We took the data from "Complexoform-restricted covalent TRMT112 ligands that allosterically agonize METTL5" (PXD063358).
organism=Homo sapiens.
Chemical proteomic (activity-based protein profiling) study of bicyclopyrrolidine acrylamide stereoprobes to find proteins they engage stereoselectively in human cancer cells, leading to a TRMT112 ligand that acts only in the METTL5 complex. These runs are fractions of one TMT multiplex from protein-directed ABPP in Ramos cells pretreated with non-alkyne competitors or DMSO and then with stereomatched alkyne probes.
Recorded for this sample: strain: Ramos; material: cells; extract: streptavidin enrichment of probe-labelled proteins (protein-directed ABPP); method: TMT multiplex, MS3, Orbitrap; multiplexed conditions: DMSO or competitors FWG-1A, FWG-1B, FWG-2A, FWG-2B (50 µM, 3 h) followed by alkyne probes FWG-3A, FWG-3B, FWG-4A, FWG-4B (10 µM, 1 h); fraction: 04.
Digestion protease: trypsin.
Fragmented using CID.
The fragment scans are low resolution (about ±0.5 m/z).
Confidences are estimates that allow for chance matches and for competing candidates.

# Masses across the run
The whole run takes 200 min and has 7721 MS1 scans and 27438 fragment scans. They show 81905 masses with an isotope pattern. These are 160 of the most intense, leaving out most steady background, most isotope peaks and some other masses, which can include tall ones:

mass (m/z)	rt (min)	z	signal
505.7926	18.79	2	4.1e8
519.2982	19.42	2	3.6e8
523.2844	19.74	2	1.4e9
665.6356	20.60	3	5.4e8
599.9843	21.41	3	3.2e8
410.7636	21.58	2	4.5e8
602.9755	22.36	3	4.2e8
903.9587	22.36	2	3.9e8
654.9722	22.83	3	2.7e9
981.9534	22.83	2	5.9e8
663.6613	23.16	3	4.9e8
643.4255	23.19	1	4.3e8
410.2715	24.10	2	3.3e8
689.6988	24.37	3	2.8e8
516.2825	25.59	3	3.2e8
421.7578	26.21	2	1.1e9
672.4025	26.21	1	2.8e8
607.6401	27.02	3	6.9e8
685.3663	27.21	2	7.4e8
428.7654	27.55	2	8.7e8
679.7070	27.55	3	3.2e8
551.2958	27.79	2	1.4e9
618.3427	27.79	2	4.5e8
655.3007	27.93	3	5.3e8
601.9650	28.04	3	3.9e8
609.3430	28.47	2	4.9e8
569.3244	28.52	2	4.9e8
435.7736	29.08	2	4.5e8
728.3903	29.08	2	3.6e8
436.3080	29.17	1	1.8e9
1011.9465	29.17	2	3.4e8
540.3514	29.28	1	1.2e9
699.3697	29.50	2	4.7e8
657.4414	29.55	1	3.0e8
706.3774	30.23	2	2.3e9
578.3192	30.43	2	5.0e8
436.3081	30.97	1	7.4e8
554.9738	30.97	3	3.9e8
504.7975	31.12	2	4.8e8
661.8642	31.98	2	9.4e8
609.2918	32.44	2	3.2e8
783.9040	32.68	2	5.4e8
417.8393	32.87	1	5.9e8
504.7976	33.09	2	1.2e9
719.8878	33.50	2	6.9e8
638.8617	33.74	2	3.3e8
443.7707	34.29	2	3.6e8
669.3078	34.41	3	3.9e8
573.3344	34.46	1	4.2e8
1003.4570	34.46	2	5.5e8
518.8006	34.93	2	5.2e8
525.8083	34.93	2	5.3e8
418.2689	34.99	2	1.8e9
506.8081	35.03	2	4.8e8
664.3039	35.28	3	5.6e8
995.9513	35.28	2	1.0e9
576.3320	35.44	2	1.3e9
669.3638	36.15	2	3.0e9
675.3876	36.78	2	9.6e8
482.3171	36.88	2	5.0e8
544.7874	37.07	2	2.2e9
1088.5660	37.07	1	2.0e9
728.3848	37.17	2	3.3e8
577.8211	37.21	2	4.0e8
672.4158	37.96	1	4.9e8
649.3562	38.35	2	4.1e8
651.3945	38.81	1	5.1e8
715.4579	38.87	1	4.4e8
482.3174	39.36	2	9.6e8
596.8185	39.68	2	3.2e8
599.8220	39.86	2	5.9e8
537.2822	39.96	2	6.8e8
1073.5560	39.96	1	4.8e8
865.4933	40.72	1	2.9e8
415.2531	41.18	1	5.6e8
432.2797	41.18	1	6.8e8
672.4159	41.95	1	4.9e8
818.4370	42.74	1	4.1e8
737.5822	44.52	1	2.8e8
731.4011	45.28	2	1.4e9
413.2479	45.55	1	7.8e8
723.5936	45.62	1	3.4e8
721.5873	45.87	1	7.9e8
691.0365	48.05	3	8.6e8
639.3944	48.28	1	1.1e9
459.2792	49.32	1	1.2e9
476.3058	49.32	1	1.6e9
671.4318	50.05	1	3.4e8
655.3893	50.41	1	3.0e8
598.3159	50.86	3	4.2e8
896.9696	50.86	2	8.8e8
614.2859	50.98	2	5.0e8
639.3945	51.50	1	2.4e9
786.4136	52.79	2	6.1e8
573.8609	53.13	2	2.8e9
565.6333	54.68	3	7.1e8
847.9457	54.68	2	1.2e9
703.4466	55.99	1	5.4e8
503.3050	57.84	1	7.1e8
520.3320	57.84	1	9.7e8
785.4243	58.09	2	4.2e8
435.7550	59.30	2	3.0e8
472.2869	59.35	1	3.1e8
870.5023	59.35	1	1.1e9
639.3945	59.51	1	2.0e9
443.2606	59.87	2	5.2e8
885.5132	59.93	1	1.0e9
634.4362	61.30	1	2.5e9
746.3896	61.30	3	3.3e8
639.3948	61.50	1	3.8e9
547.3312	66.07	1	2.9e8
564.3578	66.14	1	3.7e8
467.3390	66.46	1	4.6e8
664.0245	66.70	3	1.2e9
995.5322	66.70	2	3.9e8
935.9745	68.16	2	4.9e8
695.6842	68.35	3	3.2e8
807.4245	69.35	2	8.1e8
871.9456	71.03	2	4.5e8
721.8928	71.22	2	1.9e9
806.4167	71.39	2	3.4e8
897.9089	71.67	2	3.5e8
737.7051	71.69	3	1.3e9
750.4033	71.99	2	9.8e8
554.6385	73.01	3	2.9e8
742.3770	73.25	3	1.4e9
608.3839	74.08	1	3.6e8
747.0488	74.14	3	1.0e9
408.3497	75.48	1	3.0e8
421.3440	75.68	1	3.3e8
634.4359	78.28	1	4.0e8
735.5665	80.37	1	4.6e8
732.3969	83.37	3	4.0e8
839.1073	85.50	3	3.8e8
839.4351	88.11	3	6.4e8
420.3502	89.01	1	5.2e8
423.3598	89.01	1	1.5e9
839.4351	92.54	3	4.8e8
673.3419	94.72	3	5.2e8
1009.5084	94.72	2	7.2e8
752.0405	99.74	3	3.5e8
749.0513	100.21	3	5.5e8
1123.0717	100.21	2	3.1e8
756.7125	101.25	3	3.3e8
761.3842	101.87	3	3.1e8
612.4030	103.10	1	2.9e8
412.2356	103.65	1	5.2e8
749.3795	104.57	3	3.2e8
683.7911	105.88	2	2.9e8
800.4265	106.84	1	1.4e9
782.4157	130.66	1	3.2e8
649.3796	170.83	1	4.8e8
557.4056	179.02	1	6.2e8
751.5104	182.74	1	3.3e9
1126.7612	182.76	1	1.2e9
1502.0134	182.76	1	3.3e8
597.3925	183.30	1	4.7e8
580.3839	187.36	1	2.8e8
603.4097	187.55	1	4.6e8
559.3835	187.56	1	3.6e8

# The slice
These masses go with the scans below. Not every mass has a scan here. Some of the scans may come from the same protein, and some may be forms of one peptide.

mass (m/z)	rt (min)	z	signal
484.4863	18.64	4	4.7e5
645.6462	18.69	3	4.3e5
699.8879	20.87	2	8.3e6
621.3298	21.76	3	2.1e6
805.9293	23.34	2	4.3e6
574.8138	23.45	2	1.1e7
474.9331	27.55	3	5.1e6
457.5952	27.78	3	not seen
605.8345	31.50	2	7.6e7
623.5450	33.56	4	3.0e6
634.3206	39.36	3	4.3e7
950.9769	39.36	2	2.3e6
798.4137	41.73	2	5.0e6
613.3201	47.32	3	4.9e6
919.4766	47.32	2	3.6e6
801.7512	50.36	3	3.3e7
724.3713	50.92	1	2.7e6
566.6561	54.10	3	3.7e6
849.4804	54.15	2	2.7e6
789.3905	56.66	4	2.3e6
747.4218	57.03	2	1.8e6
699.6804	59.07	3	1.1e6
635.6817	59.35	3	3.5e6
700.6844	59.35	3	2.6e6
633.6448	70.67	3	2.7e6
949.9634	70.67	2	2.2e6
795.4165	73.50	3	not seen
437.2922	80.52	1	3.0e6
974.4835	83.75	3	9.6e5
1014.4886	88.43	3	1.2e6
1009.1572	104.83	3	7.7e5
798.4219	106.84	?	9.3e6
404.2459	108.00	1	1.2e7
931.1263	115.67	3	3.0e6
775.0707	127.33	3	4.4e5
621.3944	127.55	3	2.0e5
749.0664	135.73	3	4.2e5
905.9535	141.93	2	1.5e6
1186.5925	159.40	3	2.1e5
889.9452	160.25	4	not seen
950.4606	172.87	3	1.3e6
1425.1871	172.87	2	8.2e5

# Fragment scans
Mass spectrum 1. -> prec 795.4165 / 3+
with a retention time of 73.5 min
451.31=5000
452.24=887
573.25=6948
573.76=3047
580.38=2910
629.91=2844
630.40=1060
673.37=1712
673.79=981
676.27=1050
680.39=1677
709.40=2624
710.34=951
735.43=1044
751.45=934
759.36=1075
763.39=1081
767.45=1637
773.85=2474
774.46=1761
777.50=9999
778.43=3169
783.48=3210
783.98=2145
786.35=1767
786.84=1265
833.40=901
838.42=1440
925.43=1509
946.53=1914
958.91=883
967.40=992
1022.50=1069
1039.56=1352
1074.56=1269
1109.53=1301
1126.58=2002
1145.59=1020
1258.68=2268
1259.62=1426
Match: [TMTpro]-EVNEGIQALSNSEEEK[TMTpro]
Confidence: confident, 99%
Not ruled out: -
Source protein: Formin-binding protein 4 (FNBP4, Q8N3X1)
Assignments: 451.31 y(1) | 580.38 y(2) | 709.40 y(3) | 838.42 y(4) | 925.43 y(5) | 1039.56 y(6) | 1126.58 y(7) | 833.40 b(5) | 946.53 b(6) | 1074.56 b(7) | 1145.59 b(8) | 573.25 b(8)^2+ | 1258.68 b(9) | 629.91 b(9)^2+ | 673.37 b(10)^2+ | 773.85 b(12)^2+ | 1022.50 y(6)-17 | 1109.53 y(7)-17 | 767.45 y(11)-18^2+ | 759.36 b(4)-17 | 452.24 y(1) 13C | 710.34 y(3) 13C | 1259.62 b(9) 13C

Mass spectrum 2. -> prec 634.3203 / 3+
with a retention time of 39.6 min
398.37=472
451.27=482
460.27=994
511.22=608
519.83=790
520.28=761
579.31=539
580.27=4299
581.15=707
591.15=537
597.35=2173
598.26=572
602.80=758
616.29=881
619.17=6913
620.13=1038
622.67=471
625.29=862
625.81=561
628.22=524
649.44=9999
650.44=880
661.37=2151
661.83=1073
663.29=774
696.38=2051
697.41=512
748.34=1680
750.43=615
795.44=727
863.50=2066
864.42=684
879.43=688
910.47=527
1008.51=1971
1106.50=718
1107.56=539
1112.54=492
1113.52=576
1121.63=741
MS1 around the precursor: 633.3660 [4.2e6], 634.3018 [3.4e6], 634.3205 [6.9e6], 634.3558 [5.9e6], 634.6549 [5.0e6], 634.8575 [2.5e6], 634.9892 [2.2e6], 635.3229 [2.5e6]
Match: [TMTpro]-C[Carbamidomethyl]DPADQDVVHTALR
Confidence: confident, 99%
Not ruled out: -
Source protein: Mitochondrial coenzyme A diphosphatase NUDT8 (NUDT8, Q8WV74)
Assignments: 460.27 y(4) | 597.35 y(5) | 696.38 y(6) | 795.44 y(7) | 398.37 y(7)^2+ | 910.47 y(8) | 519.83 y(9)^2+ | 661.37 y(12)^2+ | 580.27 b(2) | 748.34 b(4) | 863.50 b(5) | 1106.50 b(7) | 579.31 y(5)-18 | 649.44 a(3) | 581.15 b(2) 13C | 598.26 y(5) 13C | 697.41 y(6) 13C | 864.42 b(5) 13C | 1107.56 b(7) 13C

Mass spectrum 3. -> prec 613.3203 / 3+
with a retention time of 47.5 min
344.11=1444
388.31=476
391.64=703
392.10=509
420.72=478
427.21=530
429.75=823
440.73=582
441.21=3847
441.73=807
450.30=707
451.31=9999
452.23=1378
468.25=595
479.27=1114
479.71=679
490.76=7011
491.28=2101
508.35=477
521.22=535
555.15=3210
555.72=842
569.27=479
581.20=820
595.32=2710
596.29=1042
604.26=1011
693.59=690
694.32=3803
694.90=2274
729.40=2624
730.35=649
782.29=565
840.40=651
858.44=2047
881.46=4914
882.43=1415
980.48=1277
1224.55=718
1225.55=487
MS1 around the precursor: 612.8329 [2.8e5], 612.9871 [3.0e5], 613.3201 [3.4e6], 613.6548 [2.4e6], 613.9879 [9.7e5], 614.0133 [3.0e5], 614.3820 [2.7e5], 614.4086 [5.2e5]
Match: [TMTpro]-SM[Oxidation]QDVVEDYK[TMTpro]
Confidence: confident, 99%
Not ruled out: -
Source protein: Keratin, type II cytoskeletal 1b (KRT77, Q7Z794) (or a close relative), a common contaminant
Assignments: 451.31 y(1) | 729.40 y(3) | 858.44 y(4) | 429.75 y(4)^2+ | 479.27 y(5)^2+ | 392.10 b(1) | 782.29 b(4) | 391.64 b(4)^2+ | 881.46 b(5) | 441.21 b(5)^2+ | 980.48 b(6) | 490.76 b(6)^2+ | 555.15 b(7)^2+ | 1224.55 b(8) | 694.32 b(9)^2+ | 840.40 y(4)-18 | 521.22 b(2)-18 | 604.26 b(8)-18^2+ or b(8)-17^2+ | 452.23 y(1) 13C | 730.35 y(3) 13C | 882.43 b(5) 13C | 1225.55 b(8) 13C

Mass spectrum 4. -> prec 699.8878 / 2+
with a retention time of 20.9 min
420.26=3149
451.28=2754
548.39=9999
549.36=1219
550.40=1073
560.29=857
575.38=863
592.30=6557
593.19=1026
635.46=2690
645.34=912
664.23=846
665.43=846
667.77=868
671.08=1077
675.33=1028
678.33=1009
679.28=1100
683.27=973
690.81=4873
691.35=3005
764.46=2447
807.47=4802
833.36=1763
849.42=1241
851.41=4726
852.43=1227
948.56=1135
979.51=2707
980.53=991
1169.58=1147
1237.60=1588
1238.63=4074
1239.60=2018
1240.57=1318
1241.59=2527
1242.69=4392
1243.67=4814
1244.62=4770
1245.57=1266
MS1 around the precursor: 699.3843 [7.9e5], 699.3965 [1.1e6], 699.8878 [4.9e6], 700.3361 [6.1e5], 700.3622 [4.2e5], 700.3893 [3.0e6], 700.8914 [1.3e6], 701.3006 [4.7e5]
Match: [TMTpro]-QDSESPK[TMTpro]
Confidence: leaning, 80%
Not ruled out: [TMTpro]-DQSESPK[TMTpro] [doubtful, 20%]
The order of two neighbouring residues is in doubt.
Source protein: Zinc finger protein 800 (ZNF800, Q2TB10), if the peptide is right
Assignments for the first candidate: 451.28 y(1) | 548.39 y(2) | 635.46 y(3) | 764.46 y(4) | 948.56 b(6) | 833.36 b(5)-18 | 851.41 y(5) or b(5) | 690.81 precursor-18^2+ | 549.36 y(2) 13C

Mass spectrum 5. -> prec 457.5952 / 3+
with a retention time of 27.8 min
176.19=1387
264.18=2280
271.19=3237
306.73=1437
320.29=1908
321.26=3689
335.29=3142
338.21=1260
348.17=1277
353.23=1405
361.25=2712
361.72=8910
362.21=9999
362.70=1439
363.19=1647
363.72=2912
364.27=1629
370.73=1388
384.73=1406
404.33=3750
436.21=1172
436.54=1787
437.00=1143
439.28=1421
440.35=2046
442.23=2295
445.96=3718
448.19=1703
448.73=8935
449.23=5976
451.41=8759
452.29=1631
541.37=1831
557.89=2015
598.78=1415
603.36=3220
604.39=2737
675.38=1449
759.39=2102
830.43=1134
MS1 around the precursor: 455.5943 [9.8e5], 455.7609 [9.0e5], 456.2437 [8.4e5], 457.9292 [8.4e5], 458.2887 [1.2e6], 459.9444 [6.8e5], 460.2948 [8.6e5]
Match: [TMTpro]-VHAGVDVVDR
Confidence: leaning, 80%
Not ruled out: -
Source protein: Ras guanyl-releasing protein 3 (RASGRP3, Q8IV61), if the peptide is right
Assignments: 603.36 y(5) | 759.39 y(7) | 830.43 y(8) | 404.33 b(1) | 271.19 b(2)^2+ | 306.73 b(3)^2+ | 335.29 b(4)^2+ | 384.73 b(5)^2+ | 442.23 b(6)^2+ | 598.78 b(9)^2+ | 541.37 b(2) or b(8)^2+

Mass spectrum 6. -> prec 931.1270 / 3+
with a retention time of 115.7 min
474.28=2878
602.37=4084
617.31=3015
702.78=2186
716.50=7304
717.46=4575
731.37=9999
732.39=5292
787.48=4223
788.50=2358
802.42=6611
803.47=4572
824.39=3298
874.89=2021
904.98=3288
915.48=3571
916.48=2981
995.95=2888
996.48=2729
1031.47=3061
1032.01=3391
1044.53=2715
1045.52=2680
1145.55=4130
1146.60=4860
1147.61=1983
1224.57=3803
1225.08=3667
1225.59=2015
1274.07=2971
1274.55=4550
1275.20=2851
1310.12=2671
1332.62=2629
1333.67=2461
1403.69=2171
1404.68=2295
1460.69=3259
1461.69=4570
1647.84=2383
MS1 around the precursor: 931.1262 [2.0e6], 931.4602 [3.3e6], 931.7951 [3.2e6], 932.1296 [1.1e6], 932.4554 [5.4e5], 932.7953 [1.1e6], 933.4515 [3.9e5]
Match: [TMTpro]-AQLVAGDDEEAGWTELAEQEVAR
Confidence: confident, 99%
Not ruled out: -
Source protein: BLOC-2 complex member HPS6 (HPS6, Q86YV9)
Assignments: 474.28 y(4) | 602.37 y(5) | 731.37 y(6) | 802.42 y(7) | 915.48 y(8) | 1044.53 y(9) | 1145.55 y(10) | 617.31 b(3) | 716.50 b(4) | 787.48 b(5) | 1332.62 b(10) | 1403.69 b(11) | 702.78 b(11)^2+ | 1460.69 b(12) | 824.39 b(13)^2+ | 874.89 b(14)^2+ | 995.95 b(16)^2+ | 1031.47 b(17)^2+ | 1224.57 b(20)^2+ | 1274.07 b(21)^2+ | 732.39 y(6) 13C | 788.50 b(5) 13C | 1333.67 b(10) 13C | 1404.68 b(11) 13C

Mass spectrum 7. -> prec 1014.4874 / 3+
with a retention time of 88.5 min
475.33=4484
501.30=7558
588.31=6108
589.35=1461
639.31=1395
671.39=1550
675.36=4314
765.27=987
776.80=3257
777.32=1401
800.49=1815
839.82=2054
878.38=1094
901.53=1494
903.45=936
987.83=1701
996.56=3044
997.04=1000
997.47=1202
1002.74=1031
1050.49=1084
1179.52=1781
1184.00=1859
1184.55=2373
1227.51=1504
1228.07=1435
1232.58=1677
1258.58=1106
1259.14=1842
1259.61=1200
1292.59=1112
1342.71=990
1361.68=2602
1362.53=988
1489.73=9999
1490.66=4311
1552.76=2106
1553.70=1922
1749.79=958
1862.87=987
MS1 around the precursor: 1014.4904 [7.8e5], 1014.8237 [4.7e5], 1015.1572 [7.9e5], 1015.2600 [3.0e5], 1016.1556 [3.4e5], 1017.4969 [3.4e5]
Match: [TMTpro]-GIPVETDSEEQPYLEM[Oxidation]DLSSPQTR
Confidence: confident, 99%
Not ruled out: -
Source protein: Caspase-8 (CASP8, Q14790)
Assignments: 501.30 y(4) | 588.31 y(5) | 675.36 y(6) | 903.45 y(8) | 1050.49 y(9) | 1179.52 y(10) | 1292.59 y(11) | 1552.76 y(13) | 776.80 y(13)^2+ | 475.33 b(2) | 671.39 b(4) | 800.49 b(5) | 901.53 b(6) | 1232.58 b(9) | 1361.68 b(10) | 1489.73 b(11) | 1749.79 b(13) | 1862.87 b(14) | 996.56 b(15)^2+ | 1184.55 b(18)^2+ | 1227.51 b(19)^2+ | 589.35 y(5) 13C | 1362.53 b(10) 13C | 1490.66 b(11) 13C | 1553.70 y(13) 13C

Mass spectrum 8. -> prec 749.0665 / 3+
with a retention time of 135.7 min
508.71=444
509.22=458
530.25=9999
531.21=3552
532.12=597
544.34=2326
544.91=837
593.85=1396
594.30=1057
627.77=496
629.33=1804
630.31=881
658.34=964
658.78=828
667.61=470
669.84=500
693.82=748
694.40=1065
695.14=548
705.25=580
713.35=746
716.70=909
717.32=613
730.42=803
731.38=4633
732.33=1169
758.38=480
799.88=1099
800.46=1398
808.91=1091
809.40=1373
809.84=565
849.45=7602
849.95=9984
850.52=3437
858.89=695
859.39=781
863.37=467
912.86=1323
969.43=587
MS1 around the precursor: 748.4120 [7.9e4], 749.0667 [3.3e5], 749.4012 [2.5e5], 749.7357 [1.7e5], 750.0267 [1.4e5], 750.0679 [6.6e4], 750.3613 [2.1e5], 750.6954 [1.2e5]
Match: [TMTpro]-LDVALEAAVEAETVPEER
Confidence: tentative, 60%
Not ruled out: -
Source protein: Ankyrin repeat domain-containing protein 11 (ANKRD11, Q6UB99), if the peptide is right
Assignments: 530.25 y(4) | 629.33 y(5) | 730.42 y(6) | 859.39 y(7) | 593.85 b(9)^2+ | 658.34 b(10)^2+ | 758.38 b(12)^2+ | 809.40 b(13)^2+ | 713.35 y(6)-17 | 849.45 b(14)-18^2+ | 531.21 y(4) 13C | 630.31 y(5) 13C

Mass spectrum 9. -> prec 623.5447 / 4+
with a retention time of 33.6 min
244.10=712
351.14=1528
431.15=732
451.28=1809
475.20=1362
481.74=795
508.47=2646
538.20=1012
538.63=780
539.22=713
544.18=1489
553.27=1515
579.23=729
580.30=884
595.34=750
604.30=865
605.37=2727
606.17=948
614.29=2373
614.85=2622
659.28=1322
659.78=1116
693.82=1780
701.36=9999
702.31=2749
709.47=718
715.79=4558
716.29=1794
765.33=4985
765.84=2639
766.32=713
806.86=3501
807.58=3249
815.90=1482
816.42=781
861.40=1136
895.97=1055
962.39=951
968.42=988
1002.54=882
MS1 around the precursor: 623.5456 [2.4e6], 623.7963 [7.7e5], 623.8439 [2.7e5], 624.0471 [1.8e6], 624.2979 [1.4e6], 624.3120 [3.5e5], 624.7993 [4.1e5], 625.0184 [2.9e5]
Match: [TMTpro]-YQQEDHPDIVTC[Carbamidomethyl]PEHYR
Confidence: confident, 99%
Not ruled out: -
Source protein: Tripartite motif-containing protein 59 (TRIM59, Q8IWR1) (or a close relative)
Assignments: 475.20 y(3) | 604.30 y(4) | 701.36 y(5) | 351.14 y(5)^2+ | 861.40 y(6) | 431.15 y(6)^2+ | 962.39 y(7) | 481.74 y(7)^2+ | 693.82 y(11)^2+ | 968.42 b(5) | 553.27 b(6)^2+ | 659.28 b(8)^2+ | 715.79 b(9)^2+ | 765.33 b(10)^2+ | 815.90 b(11)^2+ | 895.97 b(12)^2+ | 806.86 b(11)-18^2+ | 702.31 y(5) 13C

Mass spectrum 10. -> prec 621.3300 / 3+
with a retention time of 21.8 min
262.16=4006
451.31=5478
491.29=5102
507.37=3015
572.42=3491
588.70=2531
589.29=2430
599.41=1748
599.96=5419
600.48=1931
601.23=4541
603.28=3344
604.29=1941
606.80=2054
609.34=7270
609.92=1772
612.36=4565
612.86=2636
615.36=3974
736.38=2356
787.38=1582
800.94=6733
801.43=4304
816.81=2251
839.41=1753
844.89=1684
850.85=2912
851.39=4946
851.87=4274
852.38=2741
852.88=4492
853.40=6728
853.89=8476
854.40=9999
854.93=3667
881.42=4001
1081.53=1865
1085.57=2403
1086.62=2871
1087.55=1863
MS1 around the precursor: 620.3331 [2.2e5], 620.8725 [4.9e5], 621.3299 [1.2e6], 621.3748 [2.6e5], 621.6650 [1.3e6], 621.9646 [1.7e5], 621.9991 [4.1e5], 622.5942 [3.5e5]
Match: [TMTpro]-K[TMTpro]EDTYPEESR
Confidence: tentative, 45%
Not ruled out: -
Source protein: Zinc finger CCCH domain-containing protein 13 (ZC3H13, Q5T200), if the peptide is right
Assignments: 262.16 y(2) | 881.42 y(7) | 491.29 b(3)^2+ | 736.38 b(7)^2+ | 800.94 b(8)^2+ | 844.89 b(9)^2+ | 615.36 precursor-18^3+

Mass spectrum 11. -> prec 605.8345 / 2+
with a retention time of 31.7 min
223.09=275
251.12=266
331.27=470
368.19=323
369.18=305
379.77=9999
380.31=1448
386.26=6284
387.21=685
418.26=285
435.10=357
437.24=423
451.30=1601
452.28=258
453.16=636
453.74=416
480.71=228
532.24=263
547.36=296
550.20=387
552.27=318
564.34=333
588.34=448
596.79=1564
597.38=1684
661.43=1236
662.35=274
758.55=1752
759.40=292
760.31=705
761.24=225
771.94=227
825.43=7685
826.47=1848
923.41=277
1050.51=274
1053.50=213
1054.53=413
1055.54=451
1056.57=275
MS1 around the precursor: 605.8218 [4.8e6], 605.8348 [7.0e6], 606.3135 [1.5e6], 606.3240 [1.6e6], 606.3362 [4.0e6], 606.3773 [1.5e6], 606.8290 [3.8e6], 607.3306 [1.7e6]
Match: SYSDPPLK[TMTpro]
Confidence: confident, 99%
Not ruled out: -
Source protein: Heterogeneous nuclear ribonucleoprotein F (HNRNPF, P52597)
Assignments: 451.30 y(1) | 564.34 y(2) | 661.43 y(3) | 758.55 y(4) | 379.77 y(4)^2+ | 437.24 y(5)^2+ | 251.12 b(2) | 453.16 b(4) | 550.20 b(5) | 760.31 b(7) | 547.36 y(2)-17 | 435.10 b(4)-18 | 532.24 b(5)-18 | 223.09 a(2) | 596.79 precursor-18^2+ | 452.28 y(1) 13C | 662.35 y(3) 13C | 759.40 y(4) 13C | 761.24 b(7) 13C

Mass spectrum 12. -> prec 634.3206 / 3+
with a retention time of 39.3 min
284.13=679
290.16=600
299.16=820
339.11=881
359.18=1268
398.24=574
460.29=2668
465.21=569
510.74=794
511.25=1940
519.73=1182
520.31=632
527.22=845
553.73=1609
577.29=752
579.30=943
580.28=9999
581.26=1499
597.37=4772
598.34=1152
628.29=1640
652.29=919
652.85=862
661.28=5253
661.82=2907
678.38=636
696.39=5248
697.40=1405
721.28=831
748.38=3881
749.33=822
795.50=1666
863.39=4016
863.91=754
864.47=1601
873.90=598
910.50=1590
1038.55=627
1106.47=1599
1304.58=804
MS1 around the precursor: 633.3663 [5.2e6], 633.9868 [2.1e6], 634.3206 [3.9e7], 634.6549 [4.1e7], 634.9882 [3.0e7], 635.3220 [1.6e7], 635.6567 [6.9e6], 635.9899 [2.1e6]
The same precursor as scan 2 and at about the same time. Shared peaks include that scan's y(4), y(5), y(6), y(7), y(7)^2+, y(8), y(9)^2+ and y(12)^2+.
Match: [TMTpro]-C[Carbamidomethyl]DPADQDVVHTALR
Confidence: confident, 99%
Not ruled out: -
Source protein: Mitochondrial coenzyme A diphosphatase NUDT8 (NUDT8, Q8WV74)
Assignments: 359.18 y(3) | 460.29 y(4) | 597.37 y(5) | 299.16 y(5)^2+ | 696.39 y(6) | 795.50 y(7) | 398.24 y(7)^2+ | 910.50 y(8) | 1038.55 y(9) | 519.73 y(9)^2+ | 577.29 y(10)^2+ | 661.28 y(12)^2+ | 465.21 b(1) | 580.28 b(2) | 748.38 b(4) | 863.39 b(5) | 1106.47 b(7) | 553.73 b(7)^2+ | 1304.58 b(9) | 721.28 b(10)^2+ | 863.91 b(13)^2+ | 579.30 y(5)-18 | 678.38 y(6)-18 | 510.74 y(9)-18^2+ | 628.29 precursor-18^3+ | 581.26 b(2) 13C | 598.34 y(5) 13C | 697.40 y(6) 13C | 749.33 b(4) 13C

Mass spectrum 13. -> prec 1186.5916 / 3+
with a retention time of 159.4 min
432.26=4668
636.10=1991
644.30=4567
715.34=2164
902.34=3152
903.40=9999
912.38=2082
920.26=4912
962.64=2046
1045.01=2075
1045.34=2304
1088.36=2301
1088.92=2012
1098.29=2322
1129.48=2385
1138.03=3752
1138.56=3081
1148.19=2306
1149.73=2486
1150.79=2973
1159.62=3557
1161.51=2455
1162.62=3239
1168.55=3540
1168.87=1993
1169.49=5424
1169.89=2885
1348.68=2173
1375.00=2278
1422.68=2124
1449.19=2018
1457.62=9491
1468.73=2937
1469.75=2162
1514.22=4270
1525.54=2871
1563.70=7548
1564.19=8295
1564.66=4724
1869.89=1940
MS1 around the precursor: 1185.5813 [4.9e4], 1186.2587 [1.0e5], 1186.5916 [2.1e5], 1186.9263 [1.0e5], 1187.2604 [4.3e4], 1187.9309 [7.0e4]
Match: [TMTpro]-EGPPAAEEGPASAGEDVDLLSVAEM[Oxidation]VALVEQR isolated at M+1
Confidence: tentative, 60%
Not ruled out: -
Source protein: F-box only protein 46 (FBXO46, Q6PJ61), if the peptide is right
Assignments: 432.26 y(3) | 644.30 y(5) | 715.34 y(6) | 1161.51 y(10) | 1045.34 y(19)^2+ | 1159.62 y(22)^2+ | 1468.73 b(13) | 1525.54 b(14) | 1457.62 b(27)^2+ | 1514.22 b(28)^2+ | 1563.70 b(29)^2+ | 1150.79 y(22)-18^2+ | 1469.75 b(13) 13C

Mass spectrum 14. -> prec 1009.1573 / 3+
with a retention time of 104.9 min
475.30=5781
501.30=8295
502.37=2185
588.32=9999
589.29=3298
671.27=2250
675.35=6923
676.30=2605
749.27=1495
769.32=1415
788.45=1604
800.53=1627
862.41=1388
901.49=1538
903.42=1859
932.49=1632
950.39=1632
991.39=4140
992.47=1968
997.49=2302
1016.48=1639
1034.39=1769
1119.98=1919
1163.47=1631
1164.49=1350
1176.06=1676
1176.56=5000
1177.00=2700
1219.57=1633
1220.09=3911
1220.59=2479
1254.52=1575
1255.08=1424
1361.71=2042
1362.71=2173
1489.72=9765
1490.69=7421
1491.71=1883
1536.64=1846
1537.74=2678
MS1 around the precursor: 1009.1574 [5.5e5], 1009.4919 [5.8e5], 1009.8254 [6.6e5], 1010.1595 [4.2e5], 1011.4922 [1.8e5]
Relative to scan 7, this peptide measures about 15.99 Da lighter. Shared peaks include that scan's b(5), b(6), b(10), b(11), y(4), y(5), y(6) and y(8). Shifted by that mass, divided by the ion's charge: that scan's b(18)^2+ to 1176.56, b(19)^2+ to 1219.57, y(9) to 1034.39, y(10) to 1163.47, y(13) to 1536.64.
Match: [TMTpro]-GIPVETDSEEQPYLEMDLSSPQTR
Confidence: confident, 99%
Not ruled out: -
Source protein: Caspase-8 (CASP8, Q14790)
Assignments: 501.30 y(4) | 588.32 y(5) | 675.35 y(6) | 788.45 y(7) | 903.42 y(8) | 1034.39 y(9) | 1163.47 y(10) | 1536.64 y(13) | 769.32 y(13)^2+ | 475.30 b(2) | 800.53 b(5) | 901.49 b(6) | 1361.71 b(10) | 1489.72 b(11) | 1119.98 b(17)^2+ | 1176.56 b(18)^2+ | 1219.57 b(19)^2+ | 1016.48 b(7) or y(9)-18 | 502.37 y(4) 13C | 589.29 y(5) 13C | 676.30 y(6) 13C | 1164.49 y(10) 13C | 1362.71 b(10) 13C | 1490.69 b(11) 13C

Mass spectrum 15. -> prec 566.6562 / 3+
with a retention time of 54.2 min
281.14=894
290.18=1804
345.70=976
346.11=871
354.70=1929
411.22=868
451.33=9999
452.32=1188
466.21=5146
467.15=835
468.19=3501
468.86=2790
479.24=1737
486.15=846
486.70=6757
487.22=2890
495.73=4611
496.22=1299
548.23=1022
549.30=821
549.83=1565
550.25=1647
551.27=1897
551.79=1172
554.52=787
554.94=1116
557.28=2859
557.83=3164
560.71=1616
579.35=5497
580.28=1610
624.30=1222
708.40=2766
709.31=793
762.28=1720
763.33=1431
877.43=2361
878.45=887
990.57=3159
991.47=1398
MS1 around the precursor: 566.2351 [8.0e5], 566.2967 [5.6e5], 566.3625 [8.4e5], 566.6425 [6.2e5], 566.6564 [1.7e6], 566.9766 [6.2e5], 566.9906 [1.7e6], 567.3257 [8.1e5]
Match: [TMTpro]-ELNDTLEQK[TMTpro]
Confidence: fairly confident, 95%
Not ruled out: -
Source protein: Tripartite motif-containing protein 59 (TRIM59, Q8IWR1) (or a close relative)
Assignments: 451.33 y(1) | 579.35 y(2) | 290.18 y(2)^2+ | 708.40 y(3) | 354.70 y(3)^2+ | 411.22 y(4)^2+ | 877.43 b(5) | 990.57 b(6) | 495.73 b(6)^2+ | 486.70 b(6)-18^2+ | 551.27 b(7)-18^2+ | 452.32 y(1) 13C | 580.28 y(2) 13C | 709.31 y(3) 13C | 878.45 b(5) 13C | 991.47 b(6) 13C

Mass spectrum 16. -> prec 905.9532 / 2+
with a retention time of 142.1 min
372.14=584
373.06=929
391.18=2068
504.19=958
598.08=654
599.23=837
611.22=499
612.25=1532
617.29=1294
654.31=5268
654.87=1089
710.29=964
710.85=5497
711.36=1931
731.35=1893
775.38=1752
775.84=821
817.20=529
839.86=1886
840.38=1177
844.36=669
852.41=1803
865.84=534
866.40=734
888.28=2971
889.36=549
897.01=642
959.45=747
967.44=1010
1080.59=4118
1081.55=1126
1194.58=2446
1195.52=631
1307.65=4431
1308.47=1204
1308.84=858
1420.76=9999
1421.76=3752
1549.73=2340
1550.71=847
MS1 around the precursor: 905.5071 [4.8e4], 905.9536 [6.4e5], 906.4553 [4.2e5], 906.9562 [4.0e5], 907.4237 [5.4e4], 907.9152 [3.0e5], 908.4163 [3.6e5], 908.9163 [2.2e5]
Match: [TMTpro]-DFGDLDLNLIEEN
Confidence: confident, 99%
Not ruled out: -
Source protein: Protein FAM53C (FAM53C, Q9NYF3)
Assignments: 391.18 y(3) | 504.19 y(4) | 617.29 y(5) | 731.35 y(6) | 844.36 y(7) | 959.45 y(8) | 852.41 b(5) | 967.44 b(6) | 1080.59 b(7) | 1194.58 b(8) | 1307.65 b(9) | 1420.76 b(10) | 1549.73 b(11) | 373.06 y(3)-18 | 599.23 y(5)-18 | 711.36 a(4) | 897.01 precursor-18^2+ | 1081.55 b(7) 13C | 1195.52 b(8) 13C | 1308.47 b(9) 13C | 1421.76 b(10) 13C | 1550.71 b(11) 13C

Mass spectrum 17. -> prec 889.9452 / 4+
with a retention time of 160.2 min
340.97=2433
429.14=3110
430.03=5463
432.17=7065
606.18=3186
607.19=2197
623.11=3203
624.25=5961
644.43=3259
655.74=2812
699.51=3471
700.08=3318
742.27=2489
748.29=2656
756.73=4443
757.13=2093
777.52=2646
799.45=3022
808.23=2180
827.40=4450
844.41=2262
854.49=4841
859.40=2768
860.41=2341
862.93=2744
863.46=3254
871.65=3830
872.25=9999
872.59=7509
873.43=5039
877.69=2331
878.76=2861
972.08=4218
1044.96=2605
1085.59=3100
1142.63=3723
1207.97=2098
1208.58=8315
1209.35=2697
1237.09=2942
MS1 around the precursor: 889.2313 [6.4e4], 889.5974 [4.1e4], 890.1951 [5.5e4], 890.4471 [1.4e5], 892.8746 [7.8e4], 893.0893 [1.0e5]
Match: [TMTpro]-EGPPAAEEGPASAGEDVDLLSVAEM[Oxidation]VALVEQR
Confidence: tentative, 60%
Not ruled out: -
Source protein: F-box only protein 46 (FBXO46, Q6PJ61), if the peptide is right
Assignments: 432.17 y(3) | 644.43 y(5) | 1044.96 y(19)^2+ | 1208.58 y(23)^2+ | 1237.09 y(24)^2+ | 827.40 b(6) | 1085.59 b(8) | 1142.63 b(9)

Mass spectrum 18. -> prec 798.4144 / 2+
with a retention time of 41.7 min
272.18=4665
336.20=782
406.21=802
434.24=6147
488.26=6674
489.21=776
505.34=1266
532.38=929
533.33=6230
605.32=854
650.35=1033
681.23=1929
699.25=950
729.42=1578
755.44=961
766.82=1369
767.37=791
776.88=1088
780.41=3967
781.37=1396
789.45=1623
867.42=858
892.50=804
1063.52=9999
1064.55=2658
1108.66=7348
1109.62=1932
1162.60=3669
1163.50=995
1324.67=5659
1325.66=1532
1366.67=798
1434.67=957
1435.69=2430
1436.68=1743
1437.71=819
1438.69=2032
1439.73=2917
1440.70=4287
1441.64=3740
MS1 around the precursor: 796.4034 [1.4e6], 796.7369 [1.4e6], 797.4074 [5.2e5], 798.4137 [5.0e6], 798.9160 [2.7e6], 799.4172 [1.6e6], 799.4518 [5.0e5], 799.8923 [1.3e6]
Match: [TMTpro]-EVPVYTDSEPR
Confidence: confident, 99%
Not ruled out: -
Source protein: Constitutive coactivator of peroxisome proliferator-activated receptor gamma (FAM120B, Q96EK7)
Assignments: 272.18 y(2) | 488.26 y(4) | 867.42 y(7) | 1063.52 y(9) | 532.38 y(9)^2+ | 1162.60 y(10) | 434.24 b(1) | 533.33 b(2) | 729.42 b(4) | 892.50 b(5) | 1108.66 b(7) | 1324.67 b(9) | 406.21 a(1) | 505.34 a(2) | 789.45 precursor-18^2+ | 489.21 y(4) 13C | 1064.55 y(9) 13C | 1109.62 b(7) 13C | 1163.50 y(10) 13C | 1325.66 b(9) 13C

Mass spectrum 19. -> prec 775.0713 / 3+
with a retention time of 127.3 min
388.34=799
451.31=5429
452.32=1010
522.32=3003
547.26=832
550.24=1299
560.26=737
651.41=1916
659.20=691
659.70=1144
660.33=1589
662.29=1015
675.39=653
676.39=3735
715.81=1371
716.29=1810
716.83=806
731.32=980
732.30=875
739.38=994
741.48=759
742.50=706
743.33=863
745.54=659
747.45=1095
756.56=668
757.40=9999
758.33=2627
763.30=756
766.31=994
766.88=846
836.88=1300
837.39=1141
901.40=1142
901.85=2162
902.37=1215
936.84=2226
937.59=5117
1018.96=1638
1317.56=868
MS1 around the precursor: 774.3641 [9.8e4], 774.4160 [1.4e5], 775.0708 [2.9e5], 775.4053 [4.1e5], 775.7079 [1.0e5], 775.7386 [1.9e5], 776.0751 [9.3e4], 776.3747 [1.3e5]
Match: LTGEEVNSC[Carbamidomethyl]VEVLLEEAK[TMTpro]
Confidence: fairly confident, 90%
Not ruled out: -
Source protein: Cysteine--tRNA ligase, cytoplasmic (CARS1, P49589)
Assignments: 451.31 y(1) | 522.32 y(2) | 651.41 y(3) | 747.45 y(10)^2+ | 743.33 b(7) | 1317.56 b(12) | 659.70 b(12)^2+ | 716.29 b(13)^2+ | 836.88 b(15)^2+ | 901.85 b(16)^2+ | 936.84 b(17)^2+ | 452.32 y(1) 13C

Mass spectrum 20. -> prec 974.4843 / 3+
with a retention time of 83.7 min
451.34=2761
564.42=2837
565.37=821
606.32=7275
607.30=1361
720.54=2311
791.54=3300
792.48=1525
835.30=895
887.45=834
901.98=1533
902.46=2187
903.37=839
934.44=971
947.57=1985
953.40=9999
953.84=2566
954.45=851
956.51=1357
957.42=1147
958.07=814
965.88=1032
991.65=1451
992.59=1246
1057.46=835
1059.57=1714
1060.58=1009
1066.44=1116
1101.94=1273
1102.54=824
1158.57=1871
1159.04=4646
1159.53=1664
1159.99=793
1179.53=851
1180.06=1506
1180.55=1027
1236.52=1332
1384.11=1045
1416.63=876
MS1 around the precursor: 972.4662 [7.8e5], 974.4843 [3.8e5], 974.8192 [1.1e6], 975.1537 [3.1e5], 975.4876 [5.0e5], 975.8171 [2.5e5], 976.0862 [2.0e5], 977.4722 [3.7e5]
Match: [TMTpro]-GEDPLAGDQNDHDM[Oxidation]DSIAGVLK[TMTpro]
Confidence: fairly confident, 90%
Not ruled out: -
Source protein: SLIT-ROBO Rho GTPase-activating protein 2 (SRGAP2, O75044)
Assignments: 451.34 y(1) | 564.42 y(2) | 720.54 y(4) | 791.54 y(5) | 991.65 y(7) | 1159.04 y(19)^2+ | 606.32 b(3) | 887.45 b(6) | 1059.57 b(8) | 1416.63 b(11) | 835.30 b(13)^2+ | 965.88 b(15)^2+ | 1066.44 b(17)^2+ | 1179.53 b(20)^2+ | 565.37 y(2) 13C | 607.30 b(3) 13C | 792.48 y(5) 13C | 1060.58 b(8) 13C

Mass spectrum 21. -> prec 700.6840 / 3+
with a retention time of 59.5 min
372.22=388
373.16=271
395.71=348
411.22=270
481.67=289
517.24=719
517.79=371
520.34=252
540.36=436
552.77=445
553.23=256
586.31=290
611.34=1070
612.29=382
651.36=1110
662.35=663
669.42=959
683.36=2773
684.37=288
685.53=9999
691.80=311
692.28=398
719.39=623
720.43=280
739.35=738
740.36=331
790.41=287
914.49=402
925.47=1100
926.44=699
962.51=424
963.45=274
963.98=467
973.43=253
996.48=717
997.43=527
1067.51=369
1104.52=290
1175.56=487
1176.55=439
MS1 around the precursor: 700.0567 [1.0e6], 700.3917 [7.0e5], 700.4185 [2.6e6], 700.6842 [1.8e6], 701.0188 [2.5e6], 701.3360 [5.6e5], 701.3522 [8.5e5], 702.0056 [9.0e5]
Match: [TMTpro]-DLEGAGDAAAWQAEHVR
Confidence: confident, 99%
Not ruled out: -
Source protein: Protein adenylyltransferase SelO, mitochondrial (SELENOO, Q9BVL4)
Assignments: 411.22 y(3) | 540.36 y(4) | 611.34 y(5) | 739.35 y(6) | 925.47 y(7) | 996.48 y(8) | 1067.51 y(9) | 662.35 b(3) | 719.39 b(4) | 790.41 b(5) | 962.51 b(7) | 1104.52 b(9) | 552.77 b(9)^2+ | 1175.56 b(10) | 612.29 y(5) 13C | 720.43 b(4) 13C | 740.36 y(6) 13C | 926.44 y(7) 13C | 997.43 y(8) 13C | 1176.55 b(10) 13C

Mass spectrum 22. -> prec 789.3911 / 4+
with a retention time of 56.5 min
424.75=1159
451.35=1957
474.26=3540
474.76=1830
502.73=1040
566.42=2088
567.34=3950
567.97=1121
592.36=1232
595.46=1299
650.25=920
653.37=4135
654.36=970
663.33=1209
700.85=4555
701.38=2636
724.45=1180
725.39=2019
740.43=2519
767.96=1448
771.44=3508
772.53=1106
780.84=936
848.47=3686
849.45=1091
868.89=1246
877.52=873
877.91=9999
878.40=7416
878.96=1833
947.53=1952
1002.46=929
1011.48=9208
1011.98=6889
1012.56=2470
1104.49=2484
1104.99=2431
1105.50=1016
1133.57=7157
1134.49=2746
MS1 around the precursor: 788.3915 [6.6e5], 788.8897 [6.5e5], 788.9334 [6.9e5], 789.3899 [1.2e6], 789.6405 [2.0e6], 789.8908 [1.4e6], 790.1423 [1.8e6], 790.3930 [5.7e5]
Match: [TMTpro]-GTEAGQVGEPGIPTGEAGPSC[Carbamidomethyl]SSASDK[TMTpro]
Confidence: fairly confident, 90%
Not ruled out: -
Source protein: Protein phosphatase 1G (PPM1G, O15355)
Assignments: 451.35 y(1) | 566.42 y(2) | 653.37 y(3) | 724.45 y(4) | 877.91 y(15)^2+ | 1011.48 y(18)^2+ | 1104.49 y(20)^2+ | 592.36 b(3) | 663.33 b(4) | 848.47 b(6) | 947.53 b(7) | 474.26 b(7)^2+ | 1133.57 b(9) | 567.34 b(9)^2+ | 700.85 b(12)^2+ | 868.89 y(15)-18^2+ | 1002.46 y(18)-18^2+ | 740.43 b(13)-18^2+ | 654.36 y(3) 13C | 849.45 b(6) 13C | 1134.49 b(9) 13C

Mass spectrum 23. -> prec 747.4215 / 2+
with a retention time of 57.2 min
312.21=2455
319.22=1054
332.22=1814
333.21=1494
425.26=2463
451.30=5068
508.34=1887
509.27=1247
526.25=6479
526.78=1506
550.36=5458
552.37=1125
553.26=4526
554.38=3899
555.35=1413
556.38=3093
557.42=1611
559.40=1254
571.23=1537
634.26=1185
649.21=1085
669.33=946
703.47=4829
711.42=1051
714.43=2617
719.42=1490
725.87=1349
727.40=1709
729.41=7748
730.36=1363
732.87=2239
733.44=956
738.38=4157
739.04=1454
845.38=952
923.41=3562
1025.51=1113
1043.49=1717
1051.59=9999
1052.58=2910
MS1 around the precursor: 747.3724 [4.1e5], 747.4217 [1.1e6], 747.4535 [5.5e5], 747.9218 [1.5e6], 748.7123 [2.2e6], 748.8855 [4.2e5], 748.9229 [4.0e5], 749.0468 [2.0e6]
Match: DLTIPESSTVK[TMTpro]
Confidence: confident, 99%
Not ruled out: -
Source protein: Cytokine-like nuclear factor N-PAC (GLYR1, Q49A26)
Assignments: 451.30 y(1) | 550.36 y(2) | 1051.59 y(7) | 526.25 y(7)^2+ | 669.33 b(6) | 1043.49 b(10) | 312.21 b(3)-18 | 425.26 b(4)-18 | 1025.51 b(10)-18 | 1052.58 y(7) 13C

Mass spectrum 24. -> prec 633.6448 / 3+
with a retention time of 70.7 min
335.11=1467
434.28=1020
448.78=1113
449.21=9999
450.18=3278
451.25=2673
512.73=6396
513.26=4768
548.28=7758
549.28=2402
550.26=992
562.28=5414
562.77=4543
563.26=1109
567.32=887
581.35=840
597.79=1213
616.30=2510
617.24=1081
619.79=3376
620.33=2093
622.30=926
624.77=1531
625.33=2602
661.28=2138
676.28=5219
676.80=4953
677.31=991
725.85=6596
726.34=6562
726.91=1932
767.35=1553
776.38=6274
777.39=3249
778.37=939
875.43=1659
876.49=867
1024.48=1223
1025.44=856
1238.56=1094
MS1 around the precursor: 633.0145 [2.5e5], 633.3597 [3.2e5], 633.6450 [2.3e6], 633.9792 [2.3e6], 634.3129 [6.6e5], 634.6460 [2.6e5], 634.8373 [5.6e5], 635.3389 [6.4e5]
Match: [TMTpro]-EFGEQEVDLVNC[Carbamidomethyl]R
Confidence: confident, 99%
Not ruled out: -
Source protein: Lysine-specific demethylase 3A (KDM3A, Q9Y4C1)
Assignments: 335.11 y(2) | 449.21 y(3) | 548.28 y(4) | 661.28 y(5) | 776.38 y(6) | 875.43 y(7) | 434.28 b(1) | 581.35 b(2) | 767.35 b(4) | 1024.48 b(6) | 512.73 b(6)^2+ | 562.28 b(7)^2+ | 1238.56 b(8) | 619.79 b(8)^2+ | 676.28 b(9)^2+ | 725.85 b(10)^2+ | 622.30 y(10)-18^2+ | 450.18 y(3) 13C | 549.28 y(4) 13C | 777.39 y(6) 13C | 876.49 y(7) 13C | 1025.44 b(6) 13C

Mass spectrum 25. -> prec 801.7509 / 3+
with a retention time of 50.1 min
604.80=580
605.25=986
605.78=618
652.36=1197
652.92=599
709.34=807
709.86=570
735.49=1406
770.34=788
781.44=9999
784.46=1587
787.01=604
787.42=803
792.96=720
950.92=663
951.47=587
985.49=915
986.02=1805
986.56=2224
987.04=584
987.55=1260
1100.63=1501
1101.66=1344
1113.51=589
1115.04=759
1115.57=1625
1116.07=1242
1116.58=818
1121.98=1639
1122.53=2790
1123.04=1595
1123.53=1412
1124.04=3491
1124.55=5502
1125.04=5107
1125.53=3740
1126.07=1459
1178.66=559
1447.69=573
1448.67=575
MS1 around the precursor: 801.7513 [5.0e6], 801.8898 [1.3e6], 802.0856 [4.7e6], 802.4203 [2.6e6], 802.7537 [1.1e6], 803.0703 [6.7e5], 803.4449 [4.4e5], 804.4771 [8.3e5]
Match: [TMTpro]-ESLTPGREENPSSVLAQER
Confidence: fairly confident, 90%
Not ruled out: -
Source protein: Glucocorticoid receptor (NR3C1, P04150)
Assignments: 1100.63 y(10) | 985.49 y(18)^2+ | 735.49 b(4) | 652.36 b(9)^2+ | 709.34 b(10)^2+ | 950.92 b(15)^2+ | 1115.57 b(18)^2+ | 784.46 y(7)-18 | 986.56 y(9) or b(16)^2+

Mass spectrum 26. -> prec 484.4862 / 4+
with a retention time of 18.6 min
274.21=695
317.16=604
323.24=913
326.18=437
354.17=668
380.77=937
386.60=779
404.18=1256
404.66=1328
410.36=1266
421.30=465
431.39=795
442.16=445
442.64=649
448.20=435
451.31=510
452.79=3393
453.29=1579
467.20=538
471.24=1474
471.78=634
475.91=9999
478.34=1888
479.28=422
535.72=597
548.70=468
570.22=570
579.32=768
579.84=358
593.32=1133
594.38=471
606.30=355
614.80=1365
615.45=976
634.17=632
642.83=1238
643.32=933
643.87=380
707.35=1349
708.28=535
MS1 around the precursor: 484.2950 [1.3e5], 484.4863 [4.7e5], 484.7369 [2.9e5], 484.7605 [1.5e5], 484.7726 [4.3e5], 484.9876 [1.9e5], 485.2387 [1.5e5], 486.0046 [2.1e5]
Match: [TMTpro]-HSGPNSADSANDGFVR
Confidence: confident, 99%
Not ruled out: -
Source protein: Heterogeneous nuclear ribonucleoprotein F (HNRNPF, P52597)
Assignments: 274.21 y(2) | 421.30 y(3) | 478.34 y(4) | 593.32 y(5) | 707.35 y(6) | 579.32 b(9)^2+ | 614.80 b(10)^2+ | 404.18 y(3)-17 | 479.28 y(4) 13C | 594.38 y(5) 13C | 708.28 y(6) 13C

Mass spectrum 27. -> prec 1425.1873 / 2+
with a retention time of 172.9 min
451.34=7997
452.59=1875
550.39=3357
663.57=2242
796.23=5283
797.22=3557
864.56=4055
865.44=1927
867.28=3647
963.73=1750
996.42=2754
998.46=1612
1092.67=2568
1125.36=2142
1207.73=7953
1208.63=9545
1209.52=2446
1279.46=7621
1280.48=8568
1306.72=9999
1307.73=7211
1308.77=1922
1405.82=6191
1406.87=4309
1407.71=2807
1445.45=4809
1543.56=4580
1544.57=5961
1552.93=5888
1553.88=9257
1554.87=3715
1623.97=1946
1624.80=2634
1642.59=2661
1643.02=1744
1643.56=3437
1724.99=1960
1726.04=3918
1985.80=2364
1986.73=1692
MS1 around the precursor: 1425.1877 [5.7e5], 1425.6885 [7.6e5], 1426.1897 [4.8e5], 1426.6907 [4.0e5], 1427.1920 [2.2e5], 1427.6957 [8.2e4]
Match: [Acetyl]-M[Oxidation]EDYQAAEETAFVVDEVSNIVK[TMTpro]
Confidence: confident, 99%
Not ruled out: -
Source protein: Dynein light chain Tctex-type 1 (DYNLT1, P63172)
Assignments: 451.34 y(1) | 550.39 y(2) | 663.57 y(3) | 864.56 y(5) | 963.73 y(6) | 1092.67 y(7) | 1207.73 y(8) | 1306.72 y(9) | 1405.82 y(10) | 1552.93 y(11) | 1623.97 y(12) | 1724.99 y(13) | 1208.63 y(19)^2+ | 796.23 b(6) | 867.28 b(7) | 996.42 b(8) | 1125.36 b(9) | 1543.56 b(13) | 1642.59 b(14) | 1985.80 b(17) | 1279.46 b(11)-18 | 1280.48 b(11)-17 | 1624.80 b(14)-18 | 865.44 y(5) 13C | 1307.73 y(9) 13C | 1406.87 y(10) 13C | 1986.73 b(17) 13C

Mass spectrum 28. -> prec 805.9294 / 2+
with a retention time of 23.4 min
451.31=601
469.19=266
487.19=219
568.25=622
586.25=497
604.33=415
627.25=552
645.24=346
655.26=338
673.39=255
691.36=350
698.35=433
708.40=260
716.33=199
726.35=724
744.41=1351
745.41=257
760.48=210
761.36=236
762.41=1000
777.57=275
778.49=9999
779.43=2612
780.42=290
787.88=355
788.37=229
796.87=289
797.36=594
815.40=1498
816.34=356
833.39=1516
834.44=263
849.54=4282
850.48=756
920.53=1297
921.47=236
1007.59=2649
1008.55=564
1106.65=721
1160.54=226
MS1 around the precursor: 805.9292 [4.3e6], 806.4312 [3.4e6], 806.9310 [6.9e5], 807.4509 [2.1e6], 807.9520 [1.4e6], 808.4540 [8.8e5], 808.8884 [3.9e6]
Match: SSASTAVSAAPTEK[TMTpro]
Confidence: fairly confident, 90%
Not ruled out: -
Source protein: Glucocorticoid receptor (NR3C1, P04150)
Assignments: 451.31 y(1) | 778.49 y(4) | 849.54 y(5) | 920.53 y(6) | 1007.59 y(7) | 1106.65 y(8) | 604.33 b(7) | 691.36 b(8) | 762.41 b(9) | 833.39 b(10) | 1160.54 b(13) | 760.48 y(4)-18 | 761.36 y(4)-17 | 487.19 b(6)-18 | 586.25 b(7)-18 | 673.39 b(8)-18 | 744.41 b(9)-18 | 815.40 b(10)-18 | 745.41 b(9)-18 13C | 779.43 y(4) 13C | 816.34 b(10)-18 13C | 834.44 b(10) 13C | 850.48 y(5) 13C | 921.47 y(6) 13C | 1008.55 y(7) 13C

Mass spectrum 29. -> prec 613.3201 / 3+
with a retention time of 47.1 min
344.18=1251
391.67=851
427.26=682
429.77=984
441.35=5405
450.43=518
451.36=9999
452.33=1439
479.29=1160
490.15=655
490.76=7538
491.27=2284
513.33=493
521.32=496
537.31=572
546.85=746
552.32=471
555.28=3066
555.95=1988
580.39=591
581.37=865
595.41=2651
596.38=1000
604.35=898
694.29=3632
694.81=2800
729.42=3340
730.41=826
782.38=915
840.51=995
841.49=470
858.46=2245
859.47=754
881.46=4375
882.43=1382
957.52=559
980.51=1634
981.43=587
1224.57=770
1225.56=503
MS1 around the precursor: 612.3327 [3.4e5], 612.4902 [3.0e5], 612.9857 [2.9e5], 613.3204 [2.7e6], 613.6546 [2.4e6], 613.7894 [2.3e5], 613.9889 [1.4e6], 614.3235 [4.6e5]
The same precursor as scan 3 and at about the same time. Recurring here: that scan's b(7)^2+, b(8), b(9)^2+, y(1), y(3), y(4), y(4)^2+ and y(5)^2+.
Match: [TMTpro]-SM[Oxidation]QDVVEDYK[TMTpro]
Confidence: confident, 99%
Not ruled out: -
Source protein: Keratin, type II cytoskeletal 1b (KRT77, Q7Z794) (or a close relative), a common contaminant
Assignments: 451.36 y(1) | 729.42 y(3) | 858.46 y(4) | 429.77 y(4)^2+ | 957.52 y(5) | 479.29 y(5)^2+ | 782.38 b(4) | 391.67 b(4)^2+ | 881.46 b(5) | 441.35 b(5)^2+ | 980.51 b(6) | 490.76 b(6)^2+ | 555.28 b(7)^2+ | 1224.57 b(8) | 694.29 b(9)^2+ | 840.51 y(4)-18 | 521.32 b(2)-18 | 452.33 y(1) 13C | 730.41 y(3) 13C | 859.47 y(4) 13C | 882.43 b(5) 13C | 981.43 b(6) 13C | 1225.56 b(8) 13C

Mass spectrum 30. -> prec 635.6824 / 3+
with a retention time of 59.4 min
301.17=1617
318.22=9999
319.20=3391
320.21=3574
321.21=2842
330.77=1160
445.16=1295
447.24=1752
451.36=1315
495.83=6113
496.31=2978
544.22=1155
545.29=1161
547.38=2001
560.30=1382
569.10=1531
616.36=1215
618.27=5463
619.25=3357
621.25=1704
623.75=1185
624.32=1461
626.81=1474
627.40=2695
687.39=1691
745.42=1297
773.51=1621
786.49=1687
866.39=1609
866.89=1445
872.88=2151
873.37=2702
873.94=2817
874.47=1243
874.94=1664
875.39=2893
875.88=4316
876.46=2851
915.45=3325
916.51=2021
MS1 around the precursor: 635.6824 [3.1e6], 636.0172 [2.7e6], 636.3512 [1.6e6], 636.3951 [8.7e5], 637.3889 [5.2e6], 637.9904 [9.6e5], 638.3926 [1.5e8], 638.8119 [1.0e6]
Match: [TMTpro]-TRLEADEVAAQLER
Confidence: confident, 99%
Not ruled out: -
Source protein: Outer dense fiber protein 2 (ODF2, Q5BJF6)
Assignments: 545.29 y(4) | 616.36 y(5) | 687.39 y(6) | 786.49 y(7) | 915.45 y(8) | 495.83 b(6)^2+ | 560.30 b(7)^2+ | 916.51 y(8) 13C

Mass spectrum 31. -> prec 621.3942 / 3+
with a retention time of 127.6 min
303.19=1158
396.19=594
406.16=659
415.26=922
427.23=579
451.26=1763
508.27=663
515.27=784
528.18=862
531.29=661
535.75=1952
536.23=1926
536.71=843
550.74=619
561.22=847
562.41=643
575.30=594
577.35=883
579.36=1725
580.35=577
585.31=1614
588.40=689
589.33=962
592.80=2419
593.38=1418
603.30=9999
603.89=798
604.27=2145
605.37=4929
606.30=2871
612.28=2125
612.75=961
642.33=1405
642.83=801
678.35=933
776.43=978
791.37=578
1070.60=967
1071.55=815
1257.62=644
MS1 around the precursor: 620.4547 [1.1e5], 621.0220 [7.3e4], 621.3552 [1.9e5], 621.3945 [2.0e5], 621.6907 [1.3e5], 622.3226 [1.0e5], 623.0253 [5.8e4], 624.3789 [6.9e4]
Match: [TMTpro]-AVLQAVGQLVQK[TMTpro]
Confidence: fairly confident, 90%
Not ruled out: -
Source protein: BLOC-2 complex member HPS6 (HPS6, Q86YV9)
Assignments: 451.26 y(1) | 579.36 y(2) | 678.35 y(3) | 791.37 y(4) | 396.19 y(4)^2+ | 588.40 b(3) | 536.23 b(8)^2+ | 592.80 b(9)^2+ | 642.33 b(10)^2+ | 561.22 y(2)-18 | 1257.62 y(9)-17 | 580.35 y(2) 13C

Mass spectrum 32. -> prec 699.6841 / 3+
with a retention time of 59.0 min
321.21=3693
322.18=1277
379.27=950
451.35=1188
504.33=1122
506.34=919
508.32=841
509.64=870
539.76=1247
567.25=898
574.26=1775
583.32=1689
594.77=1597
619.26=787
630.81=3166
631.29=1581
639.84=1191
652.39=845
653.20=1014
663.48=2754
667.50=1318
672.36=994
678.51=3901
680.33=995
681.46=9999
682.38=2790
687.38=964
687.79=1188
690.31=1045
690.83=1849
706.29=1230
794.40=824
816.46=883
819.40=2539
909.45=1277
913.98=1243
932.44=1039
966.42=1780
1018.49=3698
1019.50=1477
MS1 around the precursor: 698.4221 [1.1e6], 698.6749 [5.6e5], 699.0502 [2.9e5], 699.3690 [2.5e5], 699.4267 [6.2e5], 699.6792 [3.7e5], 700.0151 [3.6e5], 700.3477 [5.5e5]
Match: [TMTpro]-QIEQM[Oxidation]QSLISDAEER
Confidence: fairly confident, 90%
Not ruled out: -
Source protein: Keratin, type II cytoskeletal 1b (KRT77, Q7Z794) (or a close relative), a common contaminant
Assignments: 504.33 y(4) | 619.26 y(5) | 706.29 y(6) | 819.40 y(7) | 583.32 b(7)^2+ | 639.84 b(8)^2+ | 630.81 b(8)-18^2+ | 687.38 b(9)-18^2+ | 574.26 y(10)^2+ or b(7)-18^2+ | 932.44 y(8) or b(5)-18

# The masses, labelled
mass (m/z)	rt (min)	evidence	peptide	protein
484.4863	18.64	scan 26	[TMTpro]-HSGPNSADSANDGFVR	HNRNPF
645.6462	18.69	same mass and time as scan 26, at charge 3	[TMTpro]-HSGPNSADSANDGFVR	HNRNPF
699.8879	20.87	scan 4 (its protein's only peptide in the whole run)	[TMTpro]-QDSESPK[TMTpro] (uncertain)	ZNF800, if the peptide is right (rests on one peptide)
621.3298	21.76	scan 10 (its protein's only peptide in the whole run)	[TMTpro]-K[TMTpro]EDTYPEESR (only a guess)	ZC3H13, if the peptide is right (rests on one peptide)
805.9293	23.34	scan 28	SSASTAVSAAPTEK[TMTpro]	NR3C1
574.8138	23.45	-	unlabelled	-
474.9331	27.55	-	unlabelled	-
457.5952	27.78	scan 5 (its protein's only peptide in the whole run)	[TMTpro]-VHAGVDVVDR (uncertain)	RASGRP3, if the peptide is right (rests on one peptide)
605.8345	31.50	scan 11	SYSDPPLK[TMTpro]	HNRNPF
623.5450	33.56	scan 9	[TMTpro]-YQQEDHPDIVTC[Carbamidomethyl]PEHYR	TRIM59 (or a close relative)
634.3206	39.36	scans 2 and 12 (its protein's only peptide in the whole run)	[TMTpro]-C[Carbamidomethyl]DPADQDVVHTALR	NUDT8 (rests on one peptide)
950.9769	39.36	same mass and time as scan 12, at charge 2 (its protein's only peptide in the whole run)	[TMTpro]-C[Carbamidomethyl]DPADQDVVHTALR	NUDT8 (rests on one peptide)
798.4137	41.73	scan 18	[TMTpro]-EVPVYTDSEPR	FAM120B
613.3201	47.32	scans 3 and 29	[TMTpro]-SM[Oxidation]QDVVEDYK[TMTpro]	KRT77 (or a close relative), a contaminant
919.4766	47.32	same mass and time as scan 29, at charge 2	[TMTpro]-SM[Oxidation]QDVVEDYK[TMTpro]	KRT77 (or a close relative), a contaminant
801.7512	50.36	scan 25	[TMTpro]-ESLTPGREENPSSVLAQER	NR3C1
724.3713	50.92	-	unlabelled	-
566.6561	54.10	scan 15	[TMTpro]-ELNDTLEQK[TMTpro]	TRIM59 (or a close relative)
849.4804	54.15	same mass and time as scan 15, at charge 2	[TMTpro]-ELNDTLEQK[TMTpro]	TRIM59 (or a close relative)
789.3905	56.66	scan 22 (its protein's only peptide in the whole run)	[TMTpro]-GTEAGQVGEPGIPTGEAGPSC[Carbamidomethyl]SSASDK[TMTpro]	PPM1G (rests on one peptide)
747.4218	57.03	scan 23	DLTIPESSTVK[TMTpro]	GLYR1
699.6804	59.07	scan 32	[TMTpro]-QIEQM[Oxidation]QSLISDAEER	KRT77 (or a close relative), a contaminant
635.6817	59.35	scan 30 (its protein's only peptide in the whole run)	[TMTpro]-TRLEADEVAAQLER	ODF2 (rests on one peptide)
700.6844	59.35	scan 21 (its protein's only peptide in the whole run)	[TMTpro]-DLEGAGDAAAWQAEHVR	SELENOO (rests on one peptide)
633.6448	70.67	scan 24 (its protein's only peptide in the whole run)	[TMTpro]-EFGEQEVDLVNC[Carbamidomethyl]R	KDM3A (rests on one peptide)
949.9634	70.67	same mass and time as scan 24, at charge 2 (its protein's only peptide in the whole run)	[TMTpro]-EFGEQEVDLVNC[Carbamidomethyl]R	KDM3A (rests on one peptide)
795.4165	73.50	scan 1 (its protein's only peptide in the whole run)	[TMTpro]-EVNEGIQALSNSEEEK[TMTpro]	FNBP4 (rests on one peptide)
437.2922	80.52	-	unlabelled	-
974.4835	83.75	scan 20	[TMTpro]-GEDPLAGDQNDHDM[Oxidation]DSIAGVLK[TMTpro]	SRGAP2
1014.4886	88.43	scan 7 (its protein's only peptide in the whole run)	[TMTpro]-GIPVETDSEEQPYLEM[Oxidation]DLSSPQTR	CASP8 (rests on one peptide)
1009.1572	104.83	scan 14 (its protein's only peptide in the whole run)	[TMTpro]-GIPVETDSEEQPYLEMDLSSPQTR	CASP8 (rests on one peptide)
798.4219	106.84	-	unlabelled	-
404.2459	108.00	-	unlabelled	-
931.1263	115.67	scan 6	[TMTpro]-AQLVAGDDEEAGWTELAEQEVAR	HPS6
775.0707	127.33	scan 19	LTGEEVNSC[Carbamidomethyl]VEVLLEEAK[TMTpro]	CARS1
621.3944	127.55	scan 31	[TMTpro]-AVLQAVGQLVQK[TMTpro]	HPS6
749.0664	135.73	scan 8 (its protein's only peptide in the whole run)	[TMTpro]-LDVALEAAVEAETVPEER (uncertain)	ANKRD11, if the peptide is right (rests on one peptide)
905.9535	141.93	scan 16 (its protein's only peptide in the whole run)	[TMTpro]-DFGDLDLNLIEEN	FAM53C (rests on one peptide)
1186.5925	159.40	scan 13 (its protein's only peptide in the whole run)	[TMTpro]-EGPPAAEEGPASAGEDVDLLSVAEM[Oxidation]VALVEQR isolated at M+1 (uncertain)	FBXO46, if the peptide is right (rests on one peptide)
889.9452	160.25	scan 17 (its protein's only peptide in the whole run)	[TMTpro]-EGPPAAEEGPASAGEDVDLLSVAEM[Oxidation]VALVEQR (uncertain)	FBXO46, if the peptide is right (rests on one peptide)
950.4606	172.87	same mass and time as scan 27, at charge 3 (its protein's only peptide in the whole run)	[Acetyl]-M[Oxidation]EDYQAAEETAFVVDEVSNIVK[TMTpro]	DYNLT1 (rests on one peptide)
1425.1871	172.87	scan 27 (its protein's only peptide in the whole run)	[Acetyl]-M[Oxidation]EDYQAAEETAFVVDEVSNIVK[TMTpro]	DYNLT1 (rests on one peptide)

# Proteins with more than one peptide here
- Scans 3, 29 and 32: 2 peptides of Keratin, type II cytoskeletal 1b (KRT77, Q7Z794), a common contaminant. These scans cover residues 242-251 and 402-416 of its 578 residues.
- Scans 6 and 31: 2 peptides of BLOC-2 complex member HPS6 (HPS6, Q86YV9). These scans cover residues 470-492 and 635-646 of its 775 residues.
- Scans 9 and 15: 2 peptides of Tripartite motif-containing protein 59 (TRIM59, Q8IWR1). These scans cover residues 86-102 and 191-199 of its 403 residues. Each could also come from a close relative.
- Scans 11 and 26: 2 peptides of Heterogeneous nuclear ribonucleoprotein F (HNRNPF, P52597). These scans cover residues 99-114 and 193-200 of its 415 residues.
- Scans 25 and 28: 2 peptides of Glucocorticoid receptor (NR3C1, P04150). These scans cover residues 5-23 and 141-154 of its 777 residues.